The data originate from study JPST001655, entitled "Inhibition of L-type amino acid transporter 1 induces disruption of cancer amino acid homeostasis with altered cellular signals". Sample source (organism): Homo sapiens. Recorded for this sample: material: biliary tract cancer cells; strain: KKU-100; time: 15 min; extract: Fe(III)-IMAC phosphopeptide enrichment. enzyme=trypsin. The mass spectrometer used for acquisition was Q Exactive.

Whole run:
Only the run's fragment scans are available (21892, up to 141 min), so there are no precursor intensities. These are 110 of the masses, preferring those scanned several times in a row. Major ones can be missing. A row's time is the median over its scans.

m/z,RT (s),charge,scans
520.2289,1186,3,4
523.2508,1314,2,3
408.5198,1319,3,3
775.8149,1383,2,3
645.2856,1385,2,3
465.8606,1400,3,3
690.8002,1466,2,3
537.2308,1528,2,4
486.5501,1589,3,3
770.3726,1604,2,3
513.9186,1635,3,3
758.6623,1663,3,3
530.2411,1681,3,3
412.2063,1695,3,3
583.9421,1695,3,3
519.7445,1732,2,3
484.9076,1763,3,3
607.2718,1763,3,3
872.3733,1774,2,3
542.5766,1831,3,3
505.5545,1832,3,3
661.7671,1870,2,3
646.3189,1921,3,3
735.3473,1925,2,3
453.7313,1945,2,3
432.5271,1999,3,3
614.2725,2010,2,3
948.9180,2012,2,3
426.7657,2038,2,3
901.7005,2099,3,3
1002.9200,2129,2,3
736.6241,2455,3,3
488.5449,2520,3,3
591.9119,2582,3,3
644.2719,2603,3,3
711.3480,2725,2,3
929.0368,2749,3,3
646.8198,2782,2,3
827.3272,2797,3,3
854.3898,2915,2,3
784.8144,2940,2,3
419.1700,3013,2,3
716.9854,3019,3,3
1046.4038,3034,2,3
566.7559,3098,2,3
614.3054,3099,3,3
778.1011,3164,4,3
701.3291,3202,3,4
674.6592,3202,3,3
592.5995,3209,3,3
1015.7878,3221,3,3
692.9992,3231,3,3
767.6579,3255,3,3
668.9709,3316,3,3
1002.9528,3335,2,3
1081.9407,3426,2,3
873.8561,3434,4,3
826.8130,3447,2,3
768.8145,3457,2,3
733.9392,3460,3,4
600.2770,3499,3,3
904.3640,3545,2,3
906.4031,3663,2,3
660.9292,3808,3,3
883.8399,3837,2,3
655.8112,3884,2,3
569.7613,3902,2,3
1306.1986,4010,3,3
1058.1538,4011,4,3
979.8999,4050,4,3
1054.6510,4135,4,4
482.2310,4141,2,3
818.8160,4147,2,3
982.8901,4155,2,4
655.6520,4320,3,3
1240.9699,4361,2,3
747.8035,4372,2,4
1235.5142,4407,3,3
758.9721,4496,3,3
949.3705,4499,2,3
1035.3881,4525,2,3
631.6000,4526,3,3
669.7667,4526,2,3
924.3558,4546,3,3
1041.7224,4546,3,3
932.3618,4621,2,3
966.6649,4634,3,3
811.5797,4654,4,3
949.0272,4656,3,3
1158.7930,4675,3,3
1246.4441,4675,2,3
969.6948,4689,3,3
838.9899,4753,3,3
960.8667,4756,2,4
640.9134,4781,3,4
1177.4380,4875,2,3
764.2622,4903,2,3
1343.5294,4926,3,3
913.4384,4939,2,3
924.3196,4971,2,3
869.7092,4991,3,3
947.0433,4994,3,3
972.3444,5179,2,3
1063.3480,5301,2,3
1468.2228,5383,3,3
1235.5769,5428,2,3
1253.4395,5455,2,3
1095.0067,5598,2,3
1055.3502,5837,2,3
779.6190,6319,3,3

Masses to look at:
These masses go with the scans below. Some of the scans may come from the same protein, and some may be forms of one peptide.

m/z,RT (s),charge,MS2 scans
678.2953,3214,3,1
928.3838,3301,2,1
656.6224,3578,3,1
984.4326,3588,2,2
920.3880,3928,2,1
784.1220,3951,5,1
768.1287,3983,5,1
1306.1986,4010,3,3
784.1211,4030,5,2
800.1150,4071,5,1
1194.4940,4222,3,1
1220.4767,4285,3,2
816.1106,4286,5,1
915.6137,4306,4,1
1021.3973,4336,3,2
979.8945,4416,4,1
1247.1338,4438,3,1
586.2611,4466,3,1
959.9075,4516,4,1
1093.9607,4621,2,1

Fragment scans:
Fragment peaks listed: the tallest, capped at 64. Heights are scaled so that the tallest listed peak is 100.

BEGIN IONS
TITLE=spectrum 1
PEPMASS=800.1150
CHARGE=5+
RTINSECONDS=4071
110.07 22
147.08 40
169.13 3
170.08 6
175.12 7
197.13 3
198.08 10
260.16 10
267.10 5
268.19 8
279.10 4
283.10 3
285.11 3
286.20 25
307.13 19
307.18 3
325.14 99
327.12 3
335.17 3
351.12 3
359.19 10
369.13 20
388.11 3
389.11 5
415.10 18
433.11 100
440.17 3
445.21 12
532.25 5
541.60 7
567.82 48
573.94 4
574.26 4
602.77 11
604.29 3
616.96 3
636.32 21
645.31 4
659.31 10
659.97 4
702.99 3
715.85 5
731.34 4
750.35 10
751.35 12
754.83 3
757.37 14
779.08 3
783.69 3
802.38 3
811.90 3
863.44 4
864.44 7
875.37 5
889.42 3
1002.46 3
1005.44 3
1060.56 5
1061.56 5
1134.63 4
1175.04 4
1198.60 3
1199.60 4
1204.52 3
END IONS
Likeliest peptide: (tmt)-TRDDGDEEGLLT(ph)HS(ph)EEELEHS(ph)QDTDADDGALQ (long shot); alternatively (tmt)-TRDDGDEEGLLT(ph)HSEEELEHS(ph)QDT(ph)DADDGALQ (long shot); alternatively (tmt)-TRDDGDEEGLLT(ph)HS(ph)EEELEHSQDT(ph)DADDGALQ (long shot); alternatively (tmt)-TRDDGDEEGLLTHS(ph)EEELEHS(ph)QDT(ph)DADDGALQ (long shot)
From: RNA-binding protein Raly (RALY, Q9UKM9)
Fragment annotation, taking the likeliest candidate: 110.07 = Imm-H, 147.08 = y1, 260.16 = y2, 359.19 = b4^2+, 445.21 = b6^2+, 574.26 = b8^2+, 602.77 = b9^2+, 659.31 = b10^2+, 715.85 = b11^2+, 757.37 = b5-NH3, 889.42 = b6, 1204.52 = b9

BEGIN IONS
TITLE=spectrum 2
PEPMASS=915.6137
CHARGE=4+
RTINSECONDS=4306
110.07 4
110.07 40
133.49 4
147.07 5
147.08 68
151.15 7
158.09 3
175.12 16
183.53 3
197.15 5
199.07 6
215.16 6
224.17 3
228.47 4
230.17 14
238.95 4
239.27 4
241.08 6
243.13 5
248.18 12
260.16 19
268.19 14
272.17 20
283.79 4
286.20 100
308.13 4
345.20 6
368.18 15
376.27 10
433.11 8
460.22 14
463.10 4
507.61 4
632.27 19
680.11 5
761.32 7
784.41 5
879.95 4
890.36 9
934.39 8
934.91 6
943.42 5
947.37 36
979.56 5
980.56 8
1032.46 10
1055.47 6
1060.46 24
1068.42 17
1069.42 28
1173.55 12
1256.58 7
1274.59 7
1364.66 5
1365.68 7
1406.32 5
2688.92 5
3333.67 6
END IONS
Likeliest peptide: (tmt)-DDGDEEGLLTHS(ph)EEELEHS(ph)QDTDADDGALQ (toss-up); alternatively (tmt)-DDGDEEGLLTHS(ph)EEELEHSQDT(ph)DADDGALQ (toss-up); alternatively (tmt)-DDGDEEGLLTHSEEELEHS(ph)QDT(ph)DADDGALQ (long shot)
From: RNA-binding protein Raly (RALY, Q9UKM9)
Fragment annotation, taking the likeliest candidate: 110.07 = Imm-H, 147.08 = y1, 230.17 = intact tag, 243.13 = y2-NH3, 260.16 = y2, 345.20 = b1, 460.22 = b2, 632.27 = b4, 761.32 = b5, 890.36 = b6, 934.39 = b15-H3PO4^2+, 947.37 = b7, 1032.46 = a8, 1060.46 = b8, 1173.55 = b9, 1256.58 = b10-H2O, 1274.59 = b10

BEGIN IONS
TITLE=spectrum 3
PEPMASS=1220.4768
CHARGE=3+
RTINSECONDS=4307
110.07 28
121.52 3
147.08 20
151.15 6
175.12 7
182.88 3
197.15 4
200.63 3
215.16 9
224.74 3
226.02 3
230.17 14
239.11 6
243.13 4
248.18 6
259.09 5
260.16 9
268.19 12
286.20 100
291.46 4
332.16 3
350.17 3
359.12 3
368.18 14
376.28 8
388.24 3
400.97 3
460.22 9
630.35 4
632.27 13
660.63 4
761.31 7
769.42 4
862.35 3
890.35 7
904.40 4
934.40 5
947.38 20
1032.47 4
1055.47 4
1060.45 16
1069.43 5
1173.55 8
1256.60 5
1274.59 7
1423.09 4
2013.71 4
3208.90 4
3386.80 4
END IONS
Likeliest peptide: (tmt)-DDGDEEGLLTHS(ph)EEELEHS(ph)QDTDADDGALQ (toss-up); alternatively (tmt)-DDGDEEGLLTHS(ph)EEELEHSQDT(ph)DADDGALQ (toss-up)
From: RNA-binding protein Raly (RALY, Q9UKM9)
Fragment annotation, taking the likeliest candidate: 110.07 = Imm-H, 147.08 = y1, 230.17 = intact tag, 243.13 = y2-NH3, 260.16 = y2, 359.12 = internal ADDG, 460.22 = b2, 632.27 = b4, 761.31 = b5, 890.35 = b6, 934.40 = b15-H3PO4^2+, 947.38 = b7, 1032.47 = a8, 1055.47 = b17-H3PO4^2+, 1060.45 = b8, 1173.55 = b9, 1274.59 = b10

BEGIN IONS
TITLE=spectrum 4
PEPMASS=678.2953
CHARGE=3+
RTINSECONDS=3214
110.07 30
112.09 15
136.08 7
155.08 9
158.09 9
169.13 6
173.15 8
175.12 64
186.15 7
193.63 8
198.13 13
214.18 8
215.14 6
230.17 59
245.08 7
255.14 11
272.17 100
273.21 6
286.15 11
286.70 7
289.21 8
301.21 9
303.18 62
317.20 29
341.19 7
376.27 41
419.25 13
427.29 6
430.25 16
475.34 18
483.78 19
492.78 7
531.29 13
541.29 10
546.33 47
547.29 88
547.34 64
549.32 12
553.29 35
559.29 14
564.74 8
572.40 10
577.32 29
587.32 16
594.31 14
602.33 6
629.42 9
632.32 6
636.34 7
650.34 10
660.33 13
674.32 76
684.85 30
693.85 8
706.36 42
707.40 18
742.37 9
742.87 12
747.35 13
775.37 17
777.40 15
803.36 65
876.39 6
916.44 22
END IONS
Likeliest peptide: (tmt)-SPYEAENS(ph)GEELDQR (near certain)
From: Myoneurin (MYNN, Q9NPC7)
Fragment annotation: 112.09 = Imm-R-NH3, 136.08 = Imm-Y, 158.09 = y1-NH3, 175.12 = y1, 230.17 = intact tag, 286.15 = y2-NH3, 289.21 = a1, 303.18 = y2, 317.20 = b1, 531.29 = y4, 549.32 = a3, 577.32 = b3, 660.33 = y5, 706.36 = b4, 777.40 = b5

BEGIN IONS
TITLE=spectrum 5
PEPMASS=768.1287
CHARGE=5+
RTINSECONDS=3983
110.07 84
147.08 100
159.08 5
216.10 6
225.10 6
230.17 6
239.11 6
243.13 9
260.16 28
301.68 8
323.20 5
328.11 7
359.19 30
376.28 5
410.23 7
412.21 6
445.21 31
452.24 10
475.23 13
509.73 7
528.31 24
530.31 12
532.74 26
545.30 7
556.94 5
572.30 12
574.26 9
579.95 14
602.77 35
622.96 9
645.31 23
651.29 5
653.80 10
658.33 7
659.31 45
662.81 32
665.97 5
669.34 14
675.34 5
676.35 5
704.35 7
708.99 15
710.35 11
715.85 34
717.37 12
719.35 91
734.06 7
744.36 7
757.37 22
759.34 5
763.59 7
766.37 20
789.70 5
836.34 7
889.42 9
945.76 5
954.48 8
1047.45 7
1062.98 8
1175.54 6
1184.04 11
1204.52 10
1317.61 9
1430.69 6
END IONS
Likeliest peptide: (tmt)-TRDDGDEEGLLTHS(ph)EEELEHSQDTDADDGALQ (likely); alternatively (tmt)-TRDDGDEEGLLT(ph)HSEEELEHSQDTDADDGALQ (long shot)
From: RNA-binding protein Raly (RALY, Q9UKM9)
Fragment annotation, taking the likeliest candidate: 110.07 = Imm-H, 147.08 = y1, 216.10 = internal SQ, 225.10 = internal HS, 230.17 = intact tag, 239.11 = internal TH, 243.13 = y2-NH3, 260.16 = y2, 301.68 = b3^2+, 359.19 = b4^2+, 445.21 = b6^2+, 509.73 = b7^2+, 556.94 = b13^3+, 574.26 = b8^2+, 602.77 = b9^2+, 659.31 = b10^2+, 715.85 = b11^2+, 717.37 = b4, 757.37 = b5-NH3, 766.37 = b12^2+, 889.42 = b6, 1047.45 = b16^2+, 1062.98 = b17-H3PO4^2+, 1184.04 = b19-H3PO4^2+, 1204.52 = b9, 1317.61 = b10, 1430.69 = b11

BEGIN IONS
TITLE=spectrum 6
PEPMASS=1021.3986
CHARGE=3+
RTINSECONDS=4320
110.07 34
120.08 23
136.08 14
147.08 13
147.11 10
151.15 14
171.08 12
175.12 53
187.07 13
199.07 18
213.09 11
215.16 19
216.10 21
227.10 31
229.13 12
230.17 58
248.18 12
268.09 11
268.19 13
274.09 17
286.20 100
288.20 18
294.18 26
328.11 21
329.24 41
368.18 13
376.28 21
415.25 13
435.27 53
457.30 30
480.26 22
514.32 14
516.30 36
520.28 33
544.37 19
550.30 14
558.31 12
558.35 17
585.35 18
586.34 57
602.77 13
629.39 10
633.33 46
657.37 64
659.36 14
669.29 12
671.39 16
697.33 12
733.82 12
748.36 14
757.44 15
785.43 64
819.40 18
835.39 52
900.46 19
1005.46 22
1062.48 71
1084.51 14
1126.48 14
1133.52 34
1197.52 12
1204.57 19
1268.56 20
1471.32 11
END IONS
Likeliest peptide: (tmt)-VQEAQDS(ph)DSDS(ph)EGGAAGGEADM(ox)DFLR (toss-up); alternatively (tmt)-VQEAQDS(ph)DS(ph)DSEGGAAGGEADM(ox)DFLR (long shot); alternatively (tmt)-VQEAQDSDS(ph)DS(ph)EGGAAGGEADM(ox)DFLR (long shot)
From: NAD-dependent protein deacetylase sirtuin-2 (SIRT2, Q8IXJ6)
Fragment annotation, taking the likeliest candidate: 120.08 = Imm-F, 175.12 = y1, 230.17 = intact tag, 288.20 = y2, 329.24 = b1, 435.27 = y3, 457.30 = b2, 550.30 = y4, 558.35 = a3, 586.34 = b3, 629.39 = a4, 633.33 = y5-CH4SO, 657.37 = b4, 697.33 = y5, 748.36 = y6-CH4SO, 757.44 = a5, 785.43 = b5, 819.40 = y7-CH4SO, 900.46 = b6, 1005.46 = y9-CH4SO, 1062.48 = y10-CH4SO, 1084.51 = b8-H3PO4, 1126.48 = y10, 1133.52 = y11-CH4SO, 1197.52 = y11, 1268.56 = y12

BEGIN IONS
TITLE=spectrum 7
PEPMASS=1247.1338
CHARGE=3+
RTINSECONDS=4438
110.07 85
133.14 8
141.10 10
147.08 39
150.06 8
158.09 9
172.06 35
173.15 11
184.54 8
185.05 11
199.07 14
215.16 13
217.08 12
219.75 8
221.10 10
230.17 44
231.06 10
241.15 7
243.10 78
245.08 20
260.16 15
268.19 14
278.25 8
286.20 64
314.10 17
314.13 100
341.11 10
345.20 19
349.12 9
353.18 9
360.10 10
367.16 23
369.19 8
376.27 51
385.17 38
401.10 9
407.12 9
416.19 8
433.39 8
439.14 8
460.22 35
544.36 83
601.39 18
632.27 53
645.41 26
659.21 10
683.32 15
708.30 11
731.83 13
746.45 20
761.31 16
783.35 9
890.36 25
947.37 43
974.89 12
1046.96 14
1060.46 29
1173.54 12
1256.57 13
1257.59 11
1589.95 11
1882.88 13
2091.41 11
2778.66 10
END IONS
Likeliest peptide: (tmt)-DDGDEEGLLT(ph)HS(ph)EEELEHS(ph)QDTDADDGALQ (long shot); alternatively (tmt)-DDGDEEGLLT(ph)HS(ph)EEELEHSQDT(ph)DADDGALQ (long shot); alternatively (tmt)-DDGDEEGLLT(ph)HSEEELEHS(ph)QDT(ph)DADDGALQ (long shot); alternatively (tmt)-DDGDEEGLLTHS(ph)EEELEHS(ph)QDT(ph)DADDGALQ (long shot)
From: RNA-binding protein Raly (RALY, Q9UKM9)
Fragment annotation, taking the likeliest candidate: 110.07 = Imm-H, 147.08 = y1, 230.17 = intact tag, 260.16 = y2, 345.20 = b1, 460.22 = b2, 632.27 = b4, 761.31 = b5, 890.36 = b6, 947.37 = b7, 1060.46 = b8, 1173.54 = b9, 1256.57 = b10-H3PO4

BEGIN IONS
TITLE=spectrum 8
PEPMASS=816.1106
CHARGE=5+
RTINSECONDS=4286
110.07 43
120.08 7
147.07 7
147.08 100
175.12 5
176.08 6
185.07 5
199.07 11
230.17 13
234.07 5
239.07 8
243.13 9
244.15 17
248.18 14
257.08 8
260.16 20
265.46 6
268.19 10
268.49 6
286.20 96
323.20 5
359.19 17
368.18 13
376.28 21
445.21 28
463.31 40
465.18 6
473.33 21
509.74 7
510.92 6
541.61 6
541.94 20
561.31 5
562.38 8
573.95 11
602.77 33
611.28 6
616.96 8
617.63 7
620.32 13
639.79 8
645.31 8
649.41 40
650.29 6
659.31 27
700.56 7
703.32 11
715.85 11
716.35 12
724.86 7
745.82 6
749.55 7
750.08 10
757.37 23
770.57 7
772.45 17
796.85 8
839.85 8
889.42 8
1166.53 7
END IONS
Likeliest peptide: (tmt)-TRDDGDEEGLLT(ph)HS(ph)EEELEHS(ph)QDT(ph)DADDGALQ (very likely)
From: RNA-binding protein Raly (RALY, Q9UKM9)
Fragment annotation: 110.07 = Imm-H, 147.08 = y1, 230.17 = intact tag, 243.13 = y2-NH3, 260.16 = y2, 359.19 = b4^2+, 445.21 = b6^2+, 509.74 = b7^2+, 602.77 = b9^2+, 659.31 = b10^2+, 715.85 = b11^2+, 716.35 = b11^2+ 13C, 757.37 = b5-NH3, 889.42 = b6

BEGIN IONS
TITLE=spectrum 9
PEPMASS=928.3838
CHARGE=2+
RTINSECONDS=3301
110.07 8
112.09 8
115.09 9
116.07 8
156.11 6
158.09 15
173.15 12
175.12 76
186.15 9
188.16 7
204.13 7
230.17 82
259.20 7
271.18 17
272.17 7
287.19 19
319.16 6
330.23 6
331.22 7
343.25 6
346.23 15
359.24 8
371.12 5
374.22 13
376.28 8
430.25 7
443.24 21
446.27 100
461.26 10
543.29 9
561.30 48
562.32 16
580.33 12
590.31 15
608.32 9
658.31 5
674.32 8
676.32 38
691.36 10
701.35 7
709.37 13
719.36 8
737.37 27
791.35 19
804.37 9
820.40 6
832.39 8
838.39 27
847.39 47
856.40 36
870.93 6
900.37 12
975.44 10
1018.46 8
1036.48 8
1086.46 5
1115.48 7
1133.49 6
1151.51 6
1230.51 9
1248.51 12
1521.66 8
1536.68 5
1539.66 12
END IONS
Likeliest peptide: (tmt)-GSSFEM(ox)T(ph)DDDSAIR (near certain)
From: ATP-dependent RNA helicase DHX30 (DHX30, Q7L2E3)
Fragment annotation: 112.09 = Imm-R-NH3, 158.09 = y1-NH3, 175.12 = y1, 230.17 = intact tag, 259.20 = a1, 271.18 = y2-NH3, 287.19 = b1, 346.23 = a2, 359.24 = y3, 374.22 = b2, 443.24 = b3-H2O, 446.27 = y4, 461.26 = b3, 543.29 = y5-H2O, 561.30 = y5, 580.33 = a4, 590.31 = b4-H2O, 608.32 = b4, 658.31 = y6-H2O, 676.32 = y6, 709.37 = a5, 719.36 = b5-H2O, 737.37 = b5, 791.35 = y7, 820.40 = b6-CH4SO

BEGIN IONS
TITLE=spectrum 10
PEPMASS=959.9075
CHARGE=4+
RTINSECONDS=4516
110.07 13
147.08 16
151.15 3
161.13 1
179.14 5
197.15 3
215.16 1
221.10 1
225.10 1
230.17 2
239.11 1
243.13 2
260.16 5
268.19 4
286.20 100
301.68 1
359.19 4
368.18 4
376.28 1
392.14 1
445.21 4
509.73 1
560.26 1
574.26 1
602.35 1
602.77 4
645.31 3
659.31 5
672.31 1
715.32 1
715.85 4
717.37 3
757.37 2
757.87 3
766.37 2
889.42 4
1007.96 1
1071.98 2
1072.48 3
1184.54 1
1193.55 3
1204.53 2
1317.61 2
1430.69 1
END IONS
Likeliest peptide: (tmt)-TRDDGDEEGLLTHSEEELEHS(ph)QDTDADDGALQ (toss-up); alternatively (tmt)-TRDDGDEEGLLTHSEEELEHSQDT(ph)DADDGALQ (long shot)
From: RNA-binding protein Raly (RALY, Q9UKM9)
Fragment annotation, taking the likeliest candidate: 110.07 = Imm-H, 147.08 = y1, 230.17 = intact tag, 243.13 = y2-NH3, 260.16 = y2, 301.68 = b3^2+, 359.19 = b4^2+, 445.21 = b6^2+, 509.73 = b7^2+, 574.26 = b8^2+, 602.35 = b3, 602.77 = b9^2+, 659.31 = b10^2+, 715.85 = b11^2+, 717.37 = b4, 757.37 = b5-NH3, 766.37 = b12^2+, 889.42 = b6, 1071.98 = b17^2+, 1072.48 = b17^2+ 13C, 1184.54 = b19-NH3^2+, 1204.53 = b9, 1317.61 = b10, 1430.69 = b11

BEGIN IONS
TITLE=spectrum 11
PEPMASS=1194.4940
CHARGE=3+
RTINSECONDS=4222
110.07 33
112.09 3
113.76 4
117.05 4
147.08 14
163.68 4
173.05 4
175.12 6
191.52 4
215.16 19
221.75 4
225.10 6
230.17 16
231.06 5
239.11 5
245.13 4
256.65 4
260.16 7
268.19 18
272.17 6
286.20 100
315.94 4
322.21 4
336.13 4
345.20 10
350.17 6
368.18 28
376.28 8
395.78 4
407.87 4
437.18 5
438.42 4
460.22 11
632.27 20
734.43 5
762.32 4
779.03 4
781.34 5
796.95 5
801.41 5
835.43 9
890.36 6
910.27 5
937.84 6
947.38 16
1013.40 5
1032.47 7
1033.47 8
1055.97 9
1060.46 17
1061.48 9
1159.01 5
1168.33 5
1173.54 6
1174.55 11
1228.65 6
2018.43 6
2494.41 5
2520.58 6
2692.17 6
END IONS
Likeliest peptide: (tmt)-DDGDEEGLLTHSEEELEHS(ph)QDTDADDGALQ isolated at M+2 (long shot); alternatively (tmt)-DDGDEEGLLTHSEEELEHSQDT(ph)DADDGALQ isolated at M+2 (long shot); alternatively (tmt)-DDGDEEGLLTHS(ph)EEELEHSQDTDADDGALQ isolated at M+2 (long shot); alternatively (tmt)-DDGDEEGLLT(ph)HSEEELEHSQDTDADDGALQ isolated at M+2 (long shot)
From: RNA-binding protein Raly (RALY, Q9UKM9)
Fragment annotation, taking the likeliest candidate: 110.07 = Imm-H, 147.08 = y1, 230.17 = intact tag, 260.16 = y2, 345.20 = b1, 460.22 = b2, 632.27 = b4, 890.36 = b6, 947.38 = b7, 1032.47 = a8, 1033.47 = a8 13C, 1060.46 = b8, 1173.54 = b9, 1174.55 = b9 13C

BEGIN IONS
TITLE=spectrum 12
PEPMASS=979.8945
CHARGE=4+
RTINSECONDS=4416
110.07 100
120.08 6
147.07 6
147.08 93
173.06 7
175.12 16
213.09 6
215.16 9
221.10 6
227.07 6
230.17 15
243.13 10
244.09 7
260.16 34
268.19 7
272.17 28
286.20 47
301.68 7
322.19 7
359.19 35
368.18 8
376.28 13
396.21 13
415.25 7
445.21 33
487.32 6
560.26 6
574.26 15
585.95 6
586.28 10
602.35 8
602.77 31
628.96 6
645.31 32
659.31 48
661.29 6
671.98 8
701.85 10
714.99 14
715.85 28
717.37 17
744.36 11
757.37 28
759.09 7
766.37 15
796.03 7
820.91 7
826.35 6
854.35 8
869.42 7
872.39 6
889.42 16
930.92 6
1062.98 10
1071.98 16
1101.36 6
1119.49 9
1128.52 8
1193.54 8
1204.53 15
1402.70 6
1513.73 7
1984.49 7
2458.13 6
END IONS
Relative to scan 8, this peptide measures about 159.97 Da lighter. Shared peaks include that scan's b4^2+, b6, b6^2+, b9^2+, b10^2+, b11^2+, y1 and y2.
Likeliest peptide: (tmt)-TRDDGDEEGLLTHSEEELEHS(ph)QDT(ph)DADDGALQ (toss-up); alternatively (tmt)-TRDDGDEEGLLTHS(ph)EEELEHS(ph)QDTDADDGALQ (long shot); alternatively (tmt)-TRDDGDEEGLLTHS(ph)EEELEHSQDT(ph)DADDGALQ (long shot); alternatively (tmt)-TRDDGDEEGLLT(ph)HSEEELEHS(ph)QDTDADDGALQ (long shot)
From: RNA-binding protein Raly (RALY, Q9UKM9)
Fragment annotation, taking the likeliest candidate: 110.07 = Imm-H, 147.08 = y1, 173.06 = internal DG, 230.17 = intact tag, 243.13 = y2-NH3, 244.09 = internal QD, 260.16 = y2, 301.68 = b3^2+, 359.19 = b4^2+, 445.21 = b6^2+, 487.32 = b2, 574.26 = b8^2+, 585.95 = b14^3+, 586.28 = b14^3+ 13C, 602.35 = b3, 602.77 = b9^2+, 628.96 = b15^3+, 659.31 = b10^2+, 671.98 = b16^3+, 714.99 = b17^3+, 715.85 = b11^2+, 717.37 = b4, 757.37 = b5-NH3, 766.37 = b12^2+, 869.42 = b14-H2O^2+, 872.39 = b6-NH3, 889.42 = b6, 1062.98 = b17-H2O^2+, 1071.98 = b17^2+, 1128.52 = b18^2+, 1204.53 = b9, 1513.73 = b12-H2O

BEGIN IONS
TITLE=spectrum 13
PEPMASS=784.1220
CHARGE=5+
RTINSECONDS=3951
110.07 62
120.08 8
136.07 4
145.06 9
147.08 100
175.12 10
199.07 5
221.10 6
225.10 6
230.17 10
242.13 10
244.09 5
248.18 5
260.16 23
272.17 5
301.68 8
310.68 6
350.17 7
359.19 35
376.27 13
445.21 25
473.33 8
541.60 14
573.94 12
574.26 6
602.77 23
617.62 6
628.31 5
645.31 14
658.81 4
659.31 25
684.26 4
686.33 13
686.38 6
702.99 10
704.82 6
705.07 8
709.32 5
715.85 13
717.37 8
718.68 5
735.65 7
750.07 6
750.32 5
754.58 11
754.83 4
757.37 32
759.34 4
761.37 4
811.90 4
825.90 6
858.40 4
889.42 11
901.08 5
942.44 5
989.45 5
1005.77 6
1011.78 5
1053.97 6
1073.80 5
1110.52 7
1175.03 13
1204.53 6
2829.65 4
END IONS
Likeliest peptide: (tmt)-TRDDGDEEGLLT(ph)HS(ph)EEELEHSQDTDADDGALQ (long shot); alternatively (tmt)-TRDDGDEEGLLT(ph)HSEEELEHS(ph)QDTDADDGALQ (long shot); alternatively (tmt)-TRDDGDEEGLLT(ph)HSEEELEHSQDT(ph)DADDGALQ (long shot)
From: RNA-binding protein Raly (RALY, Q9UKM9)
Fragment annotation, taking the likeliest candidate: 110.07 = Imm-H, 147.08 = y1, 225.10 = internal HS, 230.17 = intact tag, 244.09 = internal QD, 260.16 = y2, 301.68 = b3^2+, 359.19 = b4^2+, 445.21 = b6^2+, 574.26 = b8^2+, 602.77 = b9^2+, 659.31 = b10^2+, 715.85 = b11^2+, 717.37 = b4, 757.37 = b5-NH3, 825.90 = b13-H3PO4^2+, 889.42 = b6, 1204.53 = b9

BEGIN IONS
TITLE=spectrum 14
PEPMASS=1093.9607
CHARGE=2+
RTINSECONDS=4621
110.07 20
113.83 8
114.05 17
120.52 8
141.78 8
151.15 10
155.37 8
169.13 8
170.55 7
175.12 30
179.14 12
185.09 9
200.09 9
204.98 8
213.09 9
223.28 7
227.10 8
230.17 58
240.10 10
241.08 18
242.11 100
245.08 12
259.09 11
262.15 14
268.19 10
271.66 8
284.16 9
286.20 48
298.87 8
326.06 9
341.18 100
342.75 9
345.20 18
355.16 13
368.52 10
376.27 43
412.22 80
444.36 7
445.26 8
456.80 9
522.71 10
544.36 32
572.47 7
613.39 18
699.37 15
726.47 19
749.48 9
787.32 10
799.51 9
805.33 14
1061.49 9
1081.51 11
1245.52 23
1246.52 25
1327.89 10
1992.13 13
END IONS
Likeliest peptide: (ac)-AQVAMSTLPVEDEES(ph)SESR (toss-up); alternatively (ac)-AQVAMSTLPVEDEESS(ph)ESR (long shot)
From: General transcription factor II-I (GTF2I, P78347)
Fragment annotation, taking the likeliest candidate: 114.05 = b1, 175.12 = y1, 242.11 = b2, 262.15 = y2, 341.18 = b3, 412.22 = b4, 805.33 = y7-H3PO4, 1245.52 = y11-H3PO4, 1246.52 = y11-H3PO4 13C

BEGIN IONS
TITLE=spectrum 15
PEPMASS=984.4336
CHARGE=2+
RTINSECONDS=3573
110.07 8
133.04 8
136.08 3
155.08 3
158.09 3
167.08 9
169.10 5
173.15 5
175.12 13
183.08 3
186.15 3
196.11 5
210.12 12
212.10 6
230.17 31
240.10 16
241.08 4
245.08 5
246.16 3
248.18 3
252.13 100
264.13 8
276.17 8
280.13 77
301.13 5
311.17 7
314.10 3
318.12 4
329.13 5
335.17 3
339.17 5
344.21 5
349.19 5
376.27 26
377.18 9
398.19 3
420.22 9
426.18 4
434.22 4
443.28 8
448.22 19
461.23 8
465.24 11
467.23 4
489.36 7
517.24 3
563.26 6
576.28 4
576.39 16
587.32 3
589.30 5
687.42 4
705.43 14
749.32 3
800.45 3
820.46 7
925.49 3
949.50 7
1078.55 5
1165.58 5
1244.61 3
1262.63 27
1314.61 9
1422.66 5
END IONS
Likeliest peptide: (ac)-AS(ph)PPAC(cam)PSEEDESLK(tmt) (near certain)
From: cAMP-dependent protein kinase type I-beta regulatory subunit (PRKAR1B, P31321)
Fragment annotation: 133.04 = Imm-C(cam), 183.08 = b2-H3PO4, 230.17 = intact tag, 280.13 = b3-H3PO4, 329.13 = internal PAC(cam), 376.27 = y1, 377.18 = b4-H3PO4, 426.18 = internal PPAC(cam), 448.22 = b5-H3PO4, 489.36 = y2, 576.39 = y3, 687.42 = y4-H2O, 705.43 = y4, 820.46 = y5, 949.50 = y6, 1078.55 = y7, 1165.58 = y8, 1244.61 = y9-H2O, 1262.63 = y9, 1422.66 = y10

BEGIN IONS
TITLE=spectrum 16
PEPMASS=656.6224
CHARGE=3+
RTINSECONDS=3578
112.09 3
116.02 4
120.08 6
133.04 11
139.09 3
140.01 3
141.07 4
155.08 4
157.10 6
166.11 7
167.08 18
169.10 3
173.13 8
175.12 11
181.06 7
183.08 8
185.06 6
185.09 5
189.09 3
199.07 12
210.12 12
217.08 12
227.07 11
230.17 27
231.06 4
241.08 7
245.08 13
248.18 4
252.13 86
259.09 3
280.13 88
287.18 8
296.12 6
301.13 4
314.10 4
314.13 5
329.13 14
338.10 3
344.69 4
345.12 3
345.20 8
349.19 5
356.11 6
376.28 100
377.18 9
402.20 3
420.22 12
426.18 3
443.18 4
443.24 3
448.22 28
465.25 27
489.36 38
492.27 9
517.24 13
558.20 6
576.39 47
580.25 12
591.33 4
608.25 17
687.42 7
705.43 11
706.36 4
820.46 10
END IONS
Same neutral mass as scan 15, at another charge and at about the same time. Shared peaks include scan 15's y1, y2, y3, y4 and y5.
Likeliest peptide: (ac)-AS(ph)PPAC(cam)PSEEDESLK(tmt) (near certain)
From: cAMP-dependent protein kinase type I-beta regulatory subunit (PRKAR1B, P31321)
Fragment annotation: 133.04 = Imm-C(cam), 157.10 = internal PS-CO, 167.08 = internal PS-H2O, 169.10 = internal PA, 183.08 = b2-H3PO4, 185.09 = internal PS, 189.09 = internal SE-CO, 199.07 = internal SE-H2O, 217.08 = internal SE, 227.07 = internal ED-H2O, 230.17 = intact tag, 241.08 = internal EE-H2O, 245.08 = internal ED, 259.09 = internal EE, 280.13 = b3-H3PO4, 296.12 = internal PSE-H2O, 314.13 = internal PSE, 329.13 = internal PAC(cam), 345.12 = internal C(cam)PS, 376.28 = y1, 377.18 = b4-H3PO4, 426.18 = internal PPAC(cam), 443.18 = internal PSEE, 448.22 = b5-H3PO4, 489.36 = y2, 558.20 = internal PSEED, 576.39 = y3, 608.25 = b6-H3PO4, 687.42 = y4-H2O, 705.43 = y4, 820.46 = y5

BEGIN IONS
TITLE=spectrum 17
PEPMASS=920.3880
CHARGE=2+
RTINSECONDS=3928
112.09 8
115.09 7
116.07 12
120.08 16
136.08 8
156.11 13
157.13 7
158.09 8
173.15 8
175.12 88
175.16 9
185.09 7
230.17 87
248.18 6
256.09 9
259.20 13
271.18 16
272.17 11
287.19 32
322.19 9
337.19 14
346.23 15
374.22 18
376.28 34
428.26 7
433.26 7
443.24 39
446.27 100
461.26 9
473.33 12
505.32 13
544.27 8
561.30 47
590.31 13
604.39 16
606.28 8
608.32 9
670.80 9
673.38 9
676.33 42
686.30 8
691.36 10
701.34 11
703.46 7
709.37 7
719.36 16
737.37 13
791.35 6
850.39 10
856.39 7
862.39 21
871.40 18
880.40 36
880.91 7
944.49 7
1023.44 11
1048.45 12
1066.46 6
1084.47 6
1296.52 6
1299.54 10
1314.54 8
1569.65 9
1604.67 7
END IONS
Compared with scan 9, this peptide measures about 15.99 Da lighter. The peaks in common include scan 9's b1, b2, y1, y4, y5, y6 and y7.
Likeliest peptide: (tmt)-GSS(ph)FEMTDDDSAIR (toss-up); alternatively (tmt)-GSSFEMT(ph)DDDSAIR (toss-up)
From: ATP-dependent RNA helicase DHX30 (DHX30, Q7L2E3)
Fragment annotation, taking the likeliest candidate: 112.09 = Imm-R-NH3, 120.08 = Imm-F, 158.09 = y1-NH3, 175.12 = y1, 230.17 = intact tag, 259.20 = a1, 271.18 = y2-NH3, 287.19 = b1, 346.23 = a2, 374.22 = b2, 428.26 = y4-H2O, 443.24 = b3-H3PO4, 446.27 = y4, 544.27 = y5-NH3, 561.30 = y5, 590.31 = b4-H3PO4, 676.33 = y6, 719.36 = b5-H3PO4, 791.35 = y7, 850.39 = b6-H3PO4, 871.40 = precursor-H3PO4^2+, 1023.44 = y9, 1066.46 = b8-H3PO4, 1296.52 = b10-H3PO4, 1299.54 = y11

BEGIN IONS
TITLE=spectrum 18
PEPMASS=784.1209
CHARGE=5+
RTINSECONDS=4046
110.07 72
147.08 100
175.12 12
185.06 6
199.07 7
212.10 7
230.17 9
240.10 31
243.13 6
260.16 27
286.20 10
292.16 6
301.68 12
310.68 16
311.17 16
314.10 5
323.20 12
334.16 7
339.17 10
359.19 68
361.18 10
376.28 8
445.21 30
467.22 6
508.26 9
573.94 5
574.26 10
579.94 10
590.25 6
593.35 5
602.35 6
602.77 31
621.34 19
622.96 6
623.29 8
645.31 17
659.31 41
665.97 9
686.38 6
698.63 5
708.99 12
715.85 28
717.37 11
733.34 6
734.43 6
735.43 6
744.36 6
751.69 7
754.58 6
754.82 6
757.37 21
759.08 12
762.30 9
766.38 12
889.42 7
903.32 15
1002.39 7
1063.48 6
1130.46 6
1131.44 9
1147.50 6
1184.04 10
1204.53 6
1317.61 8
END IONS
Likeliest peptide: (tmt)-TRDDGDEEGLLTHS(ph)EEELEHS(ph)QDTDADDGALQ (long shot); alternatively (tmt)-TRDDGDEEGLLT(ph)HSEEELEHS(ph)QDTDADDGALQ (long shot); alternatively (tmt)-TRDDGDEEGLLTHS(ph)EEELEHSQDT(ph)DADDGALQ (long shot); alternatively (tmt)-TRDDGDEEGLLT(ph)HSEEELEHSQDT(ph)DADDGALQ (long shot)
From: RNA-binding protein Raly (RALY, Q9UKM9), if the peptide is right
Fragment annotation, taking the likeliest candidate: 110.07 = Imm-H, 147.08 = y1, 230.17 = intact tag, 243.13 = y2-NH3, 260.16 = y2, 301.68 = b3^2+, 359.19 = b4^2+, 445.21 = b6^2+, 574.26 = b8^2+, 602.35 = b3, 602.77 = b9^2+, 659.31 = b10^2+, 698.63 = b16^3+, 715.85 = b11^2+, 717.37 = b4, 757.37 = b5-NH3, 766.38 = b12^2+, 889.42 = b6, 1002.39 = y10-H2O, 1130.46 = y11-H2O, 1131.44 = y11-NH3, 1147.50 = b8, 1184.04 = b19-H3PO4^2+, 1204.53 = b9, 1317.61 = b10

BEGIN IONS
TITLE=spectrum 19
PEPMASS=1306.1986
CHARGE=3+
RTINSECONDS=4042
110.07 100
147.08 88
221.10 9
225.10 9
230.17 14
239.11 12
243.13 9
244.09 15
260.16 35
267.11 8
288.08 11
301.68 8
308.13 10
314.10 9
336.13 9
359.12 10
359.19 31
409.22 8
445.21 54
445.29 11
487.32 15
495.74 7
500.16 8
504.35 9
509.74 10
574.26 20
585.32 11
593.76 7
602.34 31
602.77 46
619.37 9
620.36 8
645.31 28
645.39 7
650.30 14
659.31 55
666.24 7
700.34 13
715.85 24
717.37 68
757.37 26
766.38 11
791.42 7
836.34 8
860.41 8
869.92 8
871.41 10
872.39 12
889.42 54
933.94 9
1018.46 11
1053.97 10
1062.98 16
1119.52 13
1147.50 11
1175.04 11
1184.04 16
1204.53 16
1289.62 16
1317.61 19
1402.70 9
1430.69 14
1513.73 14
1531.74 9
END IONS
Likeliest peptide: (tmt)-TRDDGDEEGLLTHS(ph)EEELEHS(ph)QDTDADDGALQ (toss-up); alternatively (tmt)-TRDDGDEEGLLTHS(ph)EEELEHSQDT(ph)DADDGALQ (toss-up)
From: RNA-binding protein Raly (RALY, Q9UKM9)
Fragment annotation, taking the likeliest candidate: 110.07 = Imm-H, 147.08 = y1, 221.10 = internal TH-H2O, 230.17 = intact tag, 239.11 = internal TH, 243.13 = y2-NH3, 244.09 = internal QD, 260.16 = y2, 267.11 = internal EH, 288.08 = internal DDG, 301.68 = b3^2+, 359.12 = internal ADDG, 359.19 = b4^2+, 445.21 = b6^2+, 487.32 = b2, 509.74 = b7^2+, 574.26 = b8^2+, 585.32 = b3-NH3, 593.76 = b9-H2O^2+, 602.34 = b3, 602.77 = b9^2+, 650.30 = b10-H2O^2+, 659.31 = b10^2+, 700.34 = b4-NH3, 715.85 = b11^2+, 717.37 = b4, 757.37 = b5-NH3, 766.38 = b12^2+, 871.41 = b6-H2O, 872.39 = b6-NH3, 889.42 = b6, 933.94 = b15-H3PO4^2+, 1018.46 = b7, 1062.98 = b17-H3PO4^2+, 1119.52 = b18-H3PO4^2+, 1147.50 = b8, 1184.04 = b19-H3PO4^2+, 1204.53 = b9, 1289.62 = a10, 1317.61 = b10, 1402.70 = a11, 1430.69 = b11, 1513.73 = b12-H2O, 1531.74 = b12

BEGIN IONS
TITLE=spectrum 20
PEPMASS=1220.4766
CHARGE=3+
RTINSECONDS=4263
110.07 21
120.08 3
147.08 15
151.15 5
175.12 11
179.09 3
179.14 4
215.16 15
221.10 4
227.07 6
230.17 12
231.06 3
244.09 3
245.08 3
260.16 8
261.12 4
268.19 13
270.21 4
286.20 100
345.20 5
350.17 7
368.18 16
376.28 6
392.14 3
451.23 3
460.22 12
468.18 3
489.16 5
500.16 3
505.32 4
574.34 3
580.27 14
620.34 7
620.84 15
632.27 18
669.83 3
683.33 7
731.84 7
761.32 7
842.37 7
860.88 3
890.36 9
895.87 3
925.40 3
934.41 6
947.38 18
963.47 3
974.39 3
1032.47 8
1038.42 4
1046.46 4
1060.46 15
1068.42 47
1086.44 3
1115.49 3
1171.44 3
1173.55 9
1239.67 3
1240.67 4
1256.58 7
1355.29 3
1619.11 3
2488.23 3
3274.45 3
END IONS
Likeliest peptide: (tmt)-DDGDEEGLLT(ph)HSEEELEHS(ph)QDTDADDGALQ (long shot); alternatively (tmt)-DDGDEEGLLT(ph)HS(ph)EEELEHSQDTDADDGALQ (long shot); alternatively (tmt)-DDGDEEGLLTHS(ph)EEELEHS(ph)QDTDADDGALQ (long shot); alternatively (tmt)-DDGDEEGLLT(ph)HSEEELEHSQDT(ph)DADDGALQ (long shot)
From: RNA-binding protein Raly (RALY, Q9UKM9), if the peptide is right
Fragment annotation, taking the likeliest candidate: 110.07 = Imm-H, 147.08 = y1, 230.17 = intact tag, 244.09 = internal DGA, 260.16 = y2, 345.20 = b1, 460.22 = b2, 632.27 = b4, 761.32 = b5, 890.36 = b6, 934.41 = b15-H3PO4^2+, 947.38 = b7, 974.39 = b15-H2O^2+, 1032.47 = a8, 1060.46 = b8, 1173.55 = b9, 1256.58 = b10-H3PO4

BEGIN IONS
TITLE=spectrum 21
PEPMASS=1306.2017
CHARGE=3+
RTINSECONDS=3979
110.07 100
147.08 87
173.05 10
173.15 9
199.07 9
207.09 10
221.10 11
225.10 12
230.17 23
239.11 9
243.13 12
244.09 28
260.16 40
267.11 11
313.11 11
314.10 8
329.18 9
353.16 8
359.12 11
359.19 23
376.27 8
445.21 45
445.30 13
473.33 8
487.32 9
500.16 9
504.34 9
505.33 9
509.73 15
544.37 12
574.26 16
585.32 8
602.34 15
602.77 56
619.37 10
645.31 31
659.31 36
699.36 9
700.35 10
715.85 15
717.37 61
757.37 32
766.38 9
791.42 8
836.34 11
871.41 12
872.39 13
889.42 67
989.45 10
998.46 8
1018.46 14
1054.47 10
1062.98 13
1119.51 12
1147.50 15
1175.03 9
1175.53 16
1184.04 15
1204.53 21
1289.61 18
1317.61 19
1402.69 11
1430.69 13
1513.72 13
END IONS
Likeliest peptide: (tmt)-TRDDGDEEGLLT(ph)HSEEELEHS(ph)QDTDADDGALQ (toss-up); alternatively (tmt)-TRDDGDEEGLLT(ph)HSEEELEHSQDT(ph)DADDGALQ (long shot); alternatively (tmt)-TRDDGDEEGLLTHS(ph)EEELEHS(ph)QDTDADDGALQ (long shot); alternatively (tmt)-TRDDGDEEGLLTHS(ph)EEELEHSQDT(ph)DADDGALQ (long shot)
From: RNA-binding protein Raly (RALY, Q9UKM9)
Fragment annotation, taking the likeliest candidate: 110.07 = Imm-H, 147.08 = y1, 173.05 = internal DG, 207.09 = internal HS-H2O, 225.10 = internal HS, 230.17 = intact tag, 239.11 = internal EH-CO, 243.13 = y2-NH3, 244.09 = internal QD, 260.16 = y2, 267.11 = internal EH, 359.12 = internal ADDG, 359.19 = b4^2+, 445.21 = b6^2+, 487.32 = b2, 509.73 = b7^2+, 574.26 = b8^2+, 585.32 = b3-NH3, 602.34 = b3, 602.77 = b9^2+, 659.31 = b10^2+, 699.36 = b4-H2O, 700.35 = b4-NH3, 715.85 = b11^2+, 717.37 = b4, 757.37 = b5-NH3, 871.41 = b6-H2O, 872.39 = b6-NH3, 889.42 = b6, 998.46 = b16-H3PO4^2+, 1018.46 = b7, 1062.98 = b17-H3PO4^2+, 1119.51 = b18-H3PO4^2+, 1147.50 = b8, 1184.04 = b19-H3PO4^2+, 1204.53 = b9, 1289.61 = a10, 1317.61 = b10, 1402.69 = a11, 1430.69 = b11, 1513.72 = b12-H3PO4

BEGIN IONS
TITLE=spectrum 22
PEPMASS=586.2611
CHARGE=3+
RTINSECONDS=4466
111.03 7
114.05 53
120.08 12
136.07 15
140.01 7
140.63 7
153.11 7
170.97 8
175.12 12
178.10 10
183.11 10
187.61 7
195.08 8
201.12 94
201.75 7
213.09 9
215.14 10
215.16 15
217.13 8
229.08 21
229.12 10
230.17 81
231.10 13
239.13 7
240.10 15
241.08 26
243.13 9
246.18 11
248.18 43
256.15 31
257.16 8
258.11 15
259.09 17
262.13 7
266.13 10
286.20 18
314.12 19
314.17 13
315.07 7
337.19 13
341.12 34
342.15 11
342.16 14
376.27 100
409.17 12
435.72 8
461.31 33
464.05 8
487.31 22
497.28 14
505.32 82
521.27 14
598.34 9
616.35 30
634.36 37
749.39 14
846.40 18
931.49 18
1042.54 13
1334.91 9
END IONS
Likeliest peptide: (ac)-ADLEEQLS(ph)DEEK(tmt) (near certain)
From: F-actin-capping protein subunit alpha-2 (CAPZA2, P47755)
Fragment annotation: 114.05 = b1, 229.08 = b2, 230.17 = intact tag, 314.17 = a3, 342.16 = b3, 376.27 = y1, 487.31 = y2-H2O, 505.32 = y2, 616.35 = y3-H2O, 634.36 = y3, 749.39 = y4, 931.49 = y6-H3PO4

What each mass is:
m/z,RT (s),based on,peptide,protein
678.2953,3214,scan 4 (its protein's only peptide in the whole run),(tmt)-SPYEAENS(ph)GEELDQR,MYNN (rests on one peptide)
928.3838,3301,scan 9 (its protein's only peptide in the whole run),(tmt)-GSSFEM(ox)T(ph)DDDSAIR,DHX30 (rests on one peptide)
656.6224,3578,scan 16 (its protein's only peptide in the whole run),(ac)-AS(ph)PPAC(cam)PSEEDESLK(tmt),PRKAR1B (rests on one peptide)
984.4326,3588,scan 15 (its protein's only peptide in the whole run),(ac)-AS(ph)PPAC(cam)PSEEDESLK(tmt),PRKAR1B (rests on one peptide)
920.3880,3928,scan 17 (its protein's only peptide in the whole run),(tmt)-GSS(ph)FEMTDDDSAIR (site uncertain),DHX30 (rests on one peptide)
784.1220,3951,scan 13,(tmt)-TRDDGDEEGLLT(ph)HS(ph)EEELEHSQDTDADDGALQ (site uncertain),RALY
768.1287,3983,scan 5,(tmt)-TRDDGDEEGLLTHS(ph)EEELEHSQDTDADDGALQ (site uncertain),RALY
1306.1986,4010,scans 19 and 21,(tmt)-TRDDGDEEGLLTHS(ph)EEELEHS(ph)QDTDADDGALQ (site uncertain),RALY
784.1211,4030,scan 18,(tmt)-TRDDGDEEGLLTHS(ph)EEELEHS(ph)QDTDADDGALQ (only a guess),"RALY, if the peptide is right"
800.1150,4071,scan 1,(tmt)-TRDDGDEEGLLT(ph)HS(ph)EEELEHS(ph)QDTDADDGALQ (site uncertain),RALY
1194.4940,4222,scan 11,(tmt)-DDGDEEGLLTHSEEELEHS(ph)QDTDADDGALQ isolated at M+2 (site uncertain),RALY
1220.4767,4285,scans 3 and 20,(tmt)-DDGDEEGLLTHS(ph)EEELEHS(ph)QDTDADDGALQ (site uncertain),RALY
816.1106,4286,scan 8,(tmt)-TRDDGDEEGLLT(ph)HS(ph)EEELEHS(ph)QDT(ph)DADDGALQ,RALY
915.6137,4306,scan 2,(tmt)-DDGDEEGLLTHS(ph)EEELEHS(ph)QDTDADDGALQ (site uncertain),RALY
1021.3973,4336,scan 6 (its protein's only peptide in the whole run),(tmt)-VQEAQDS(ph)DSDS(ph)EGGAAGGEADM(ox)DFLR (site uncertain),SIRT2 (rests on one peptide)
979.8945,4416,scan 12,(tmt)-TRDDGDEEGLLTHSEEELEHS(ph)QDT(ph)DADDGALQ (site uncertain),RALY
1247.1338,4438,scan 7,(tmt)-DDGDEEGLLT(ph)HS(ph)EEELEHS(ph)QDTDADDGALQ (site uncertain),RALY
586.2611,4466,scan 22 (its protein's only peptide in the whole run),(ac)-ADLEEQLS(ph)DEEK(tmt),CAPZA2 (rests on one peptide)
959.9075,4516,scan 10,(tmt)-TRDDGDEEGLLTHSEEELEHS(ph)QDTDADDGALQ (site uncertain),RALY
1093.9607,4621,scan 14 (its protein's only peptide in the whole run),(ac)-AQVAMSTLPVEDEES(ph)SESR (site uncertain),GTF2I (rests on one peptide)

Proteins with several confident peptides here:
- Scans 1, 2, 3, 5, 7, 8, 10, 11, 12, 13, 19 and 21: 2 peptides of RNA-binding protein Raly (RALY, Q9UKM9). These scans cover residues 275-306 of its 306 residues. Scans 18 and 20 may belong here too.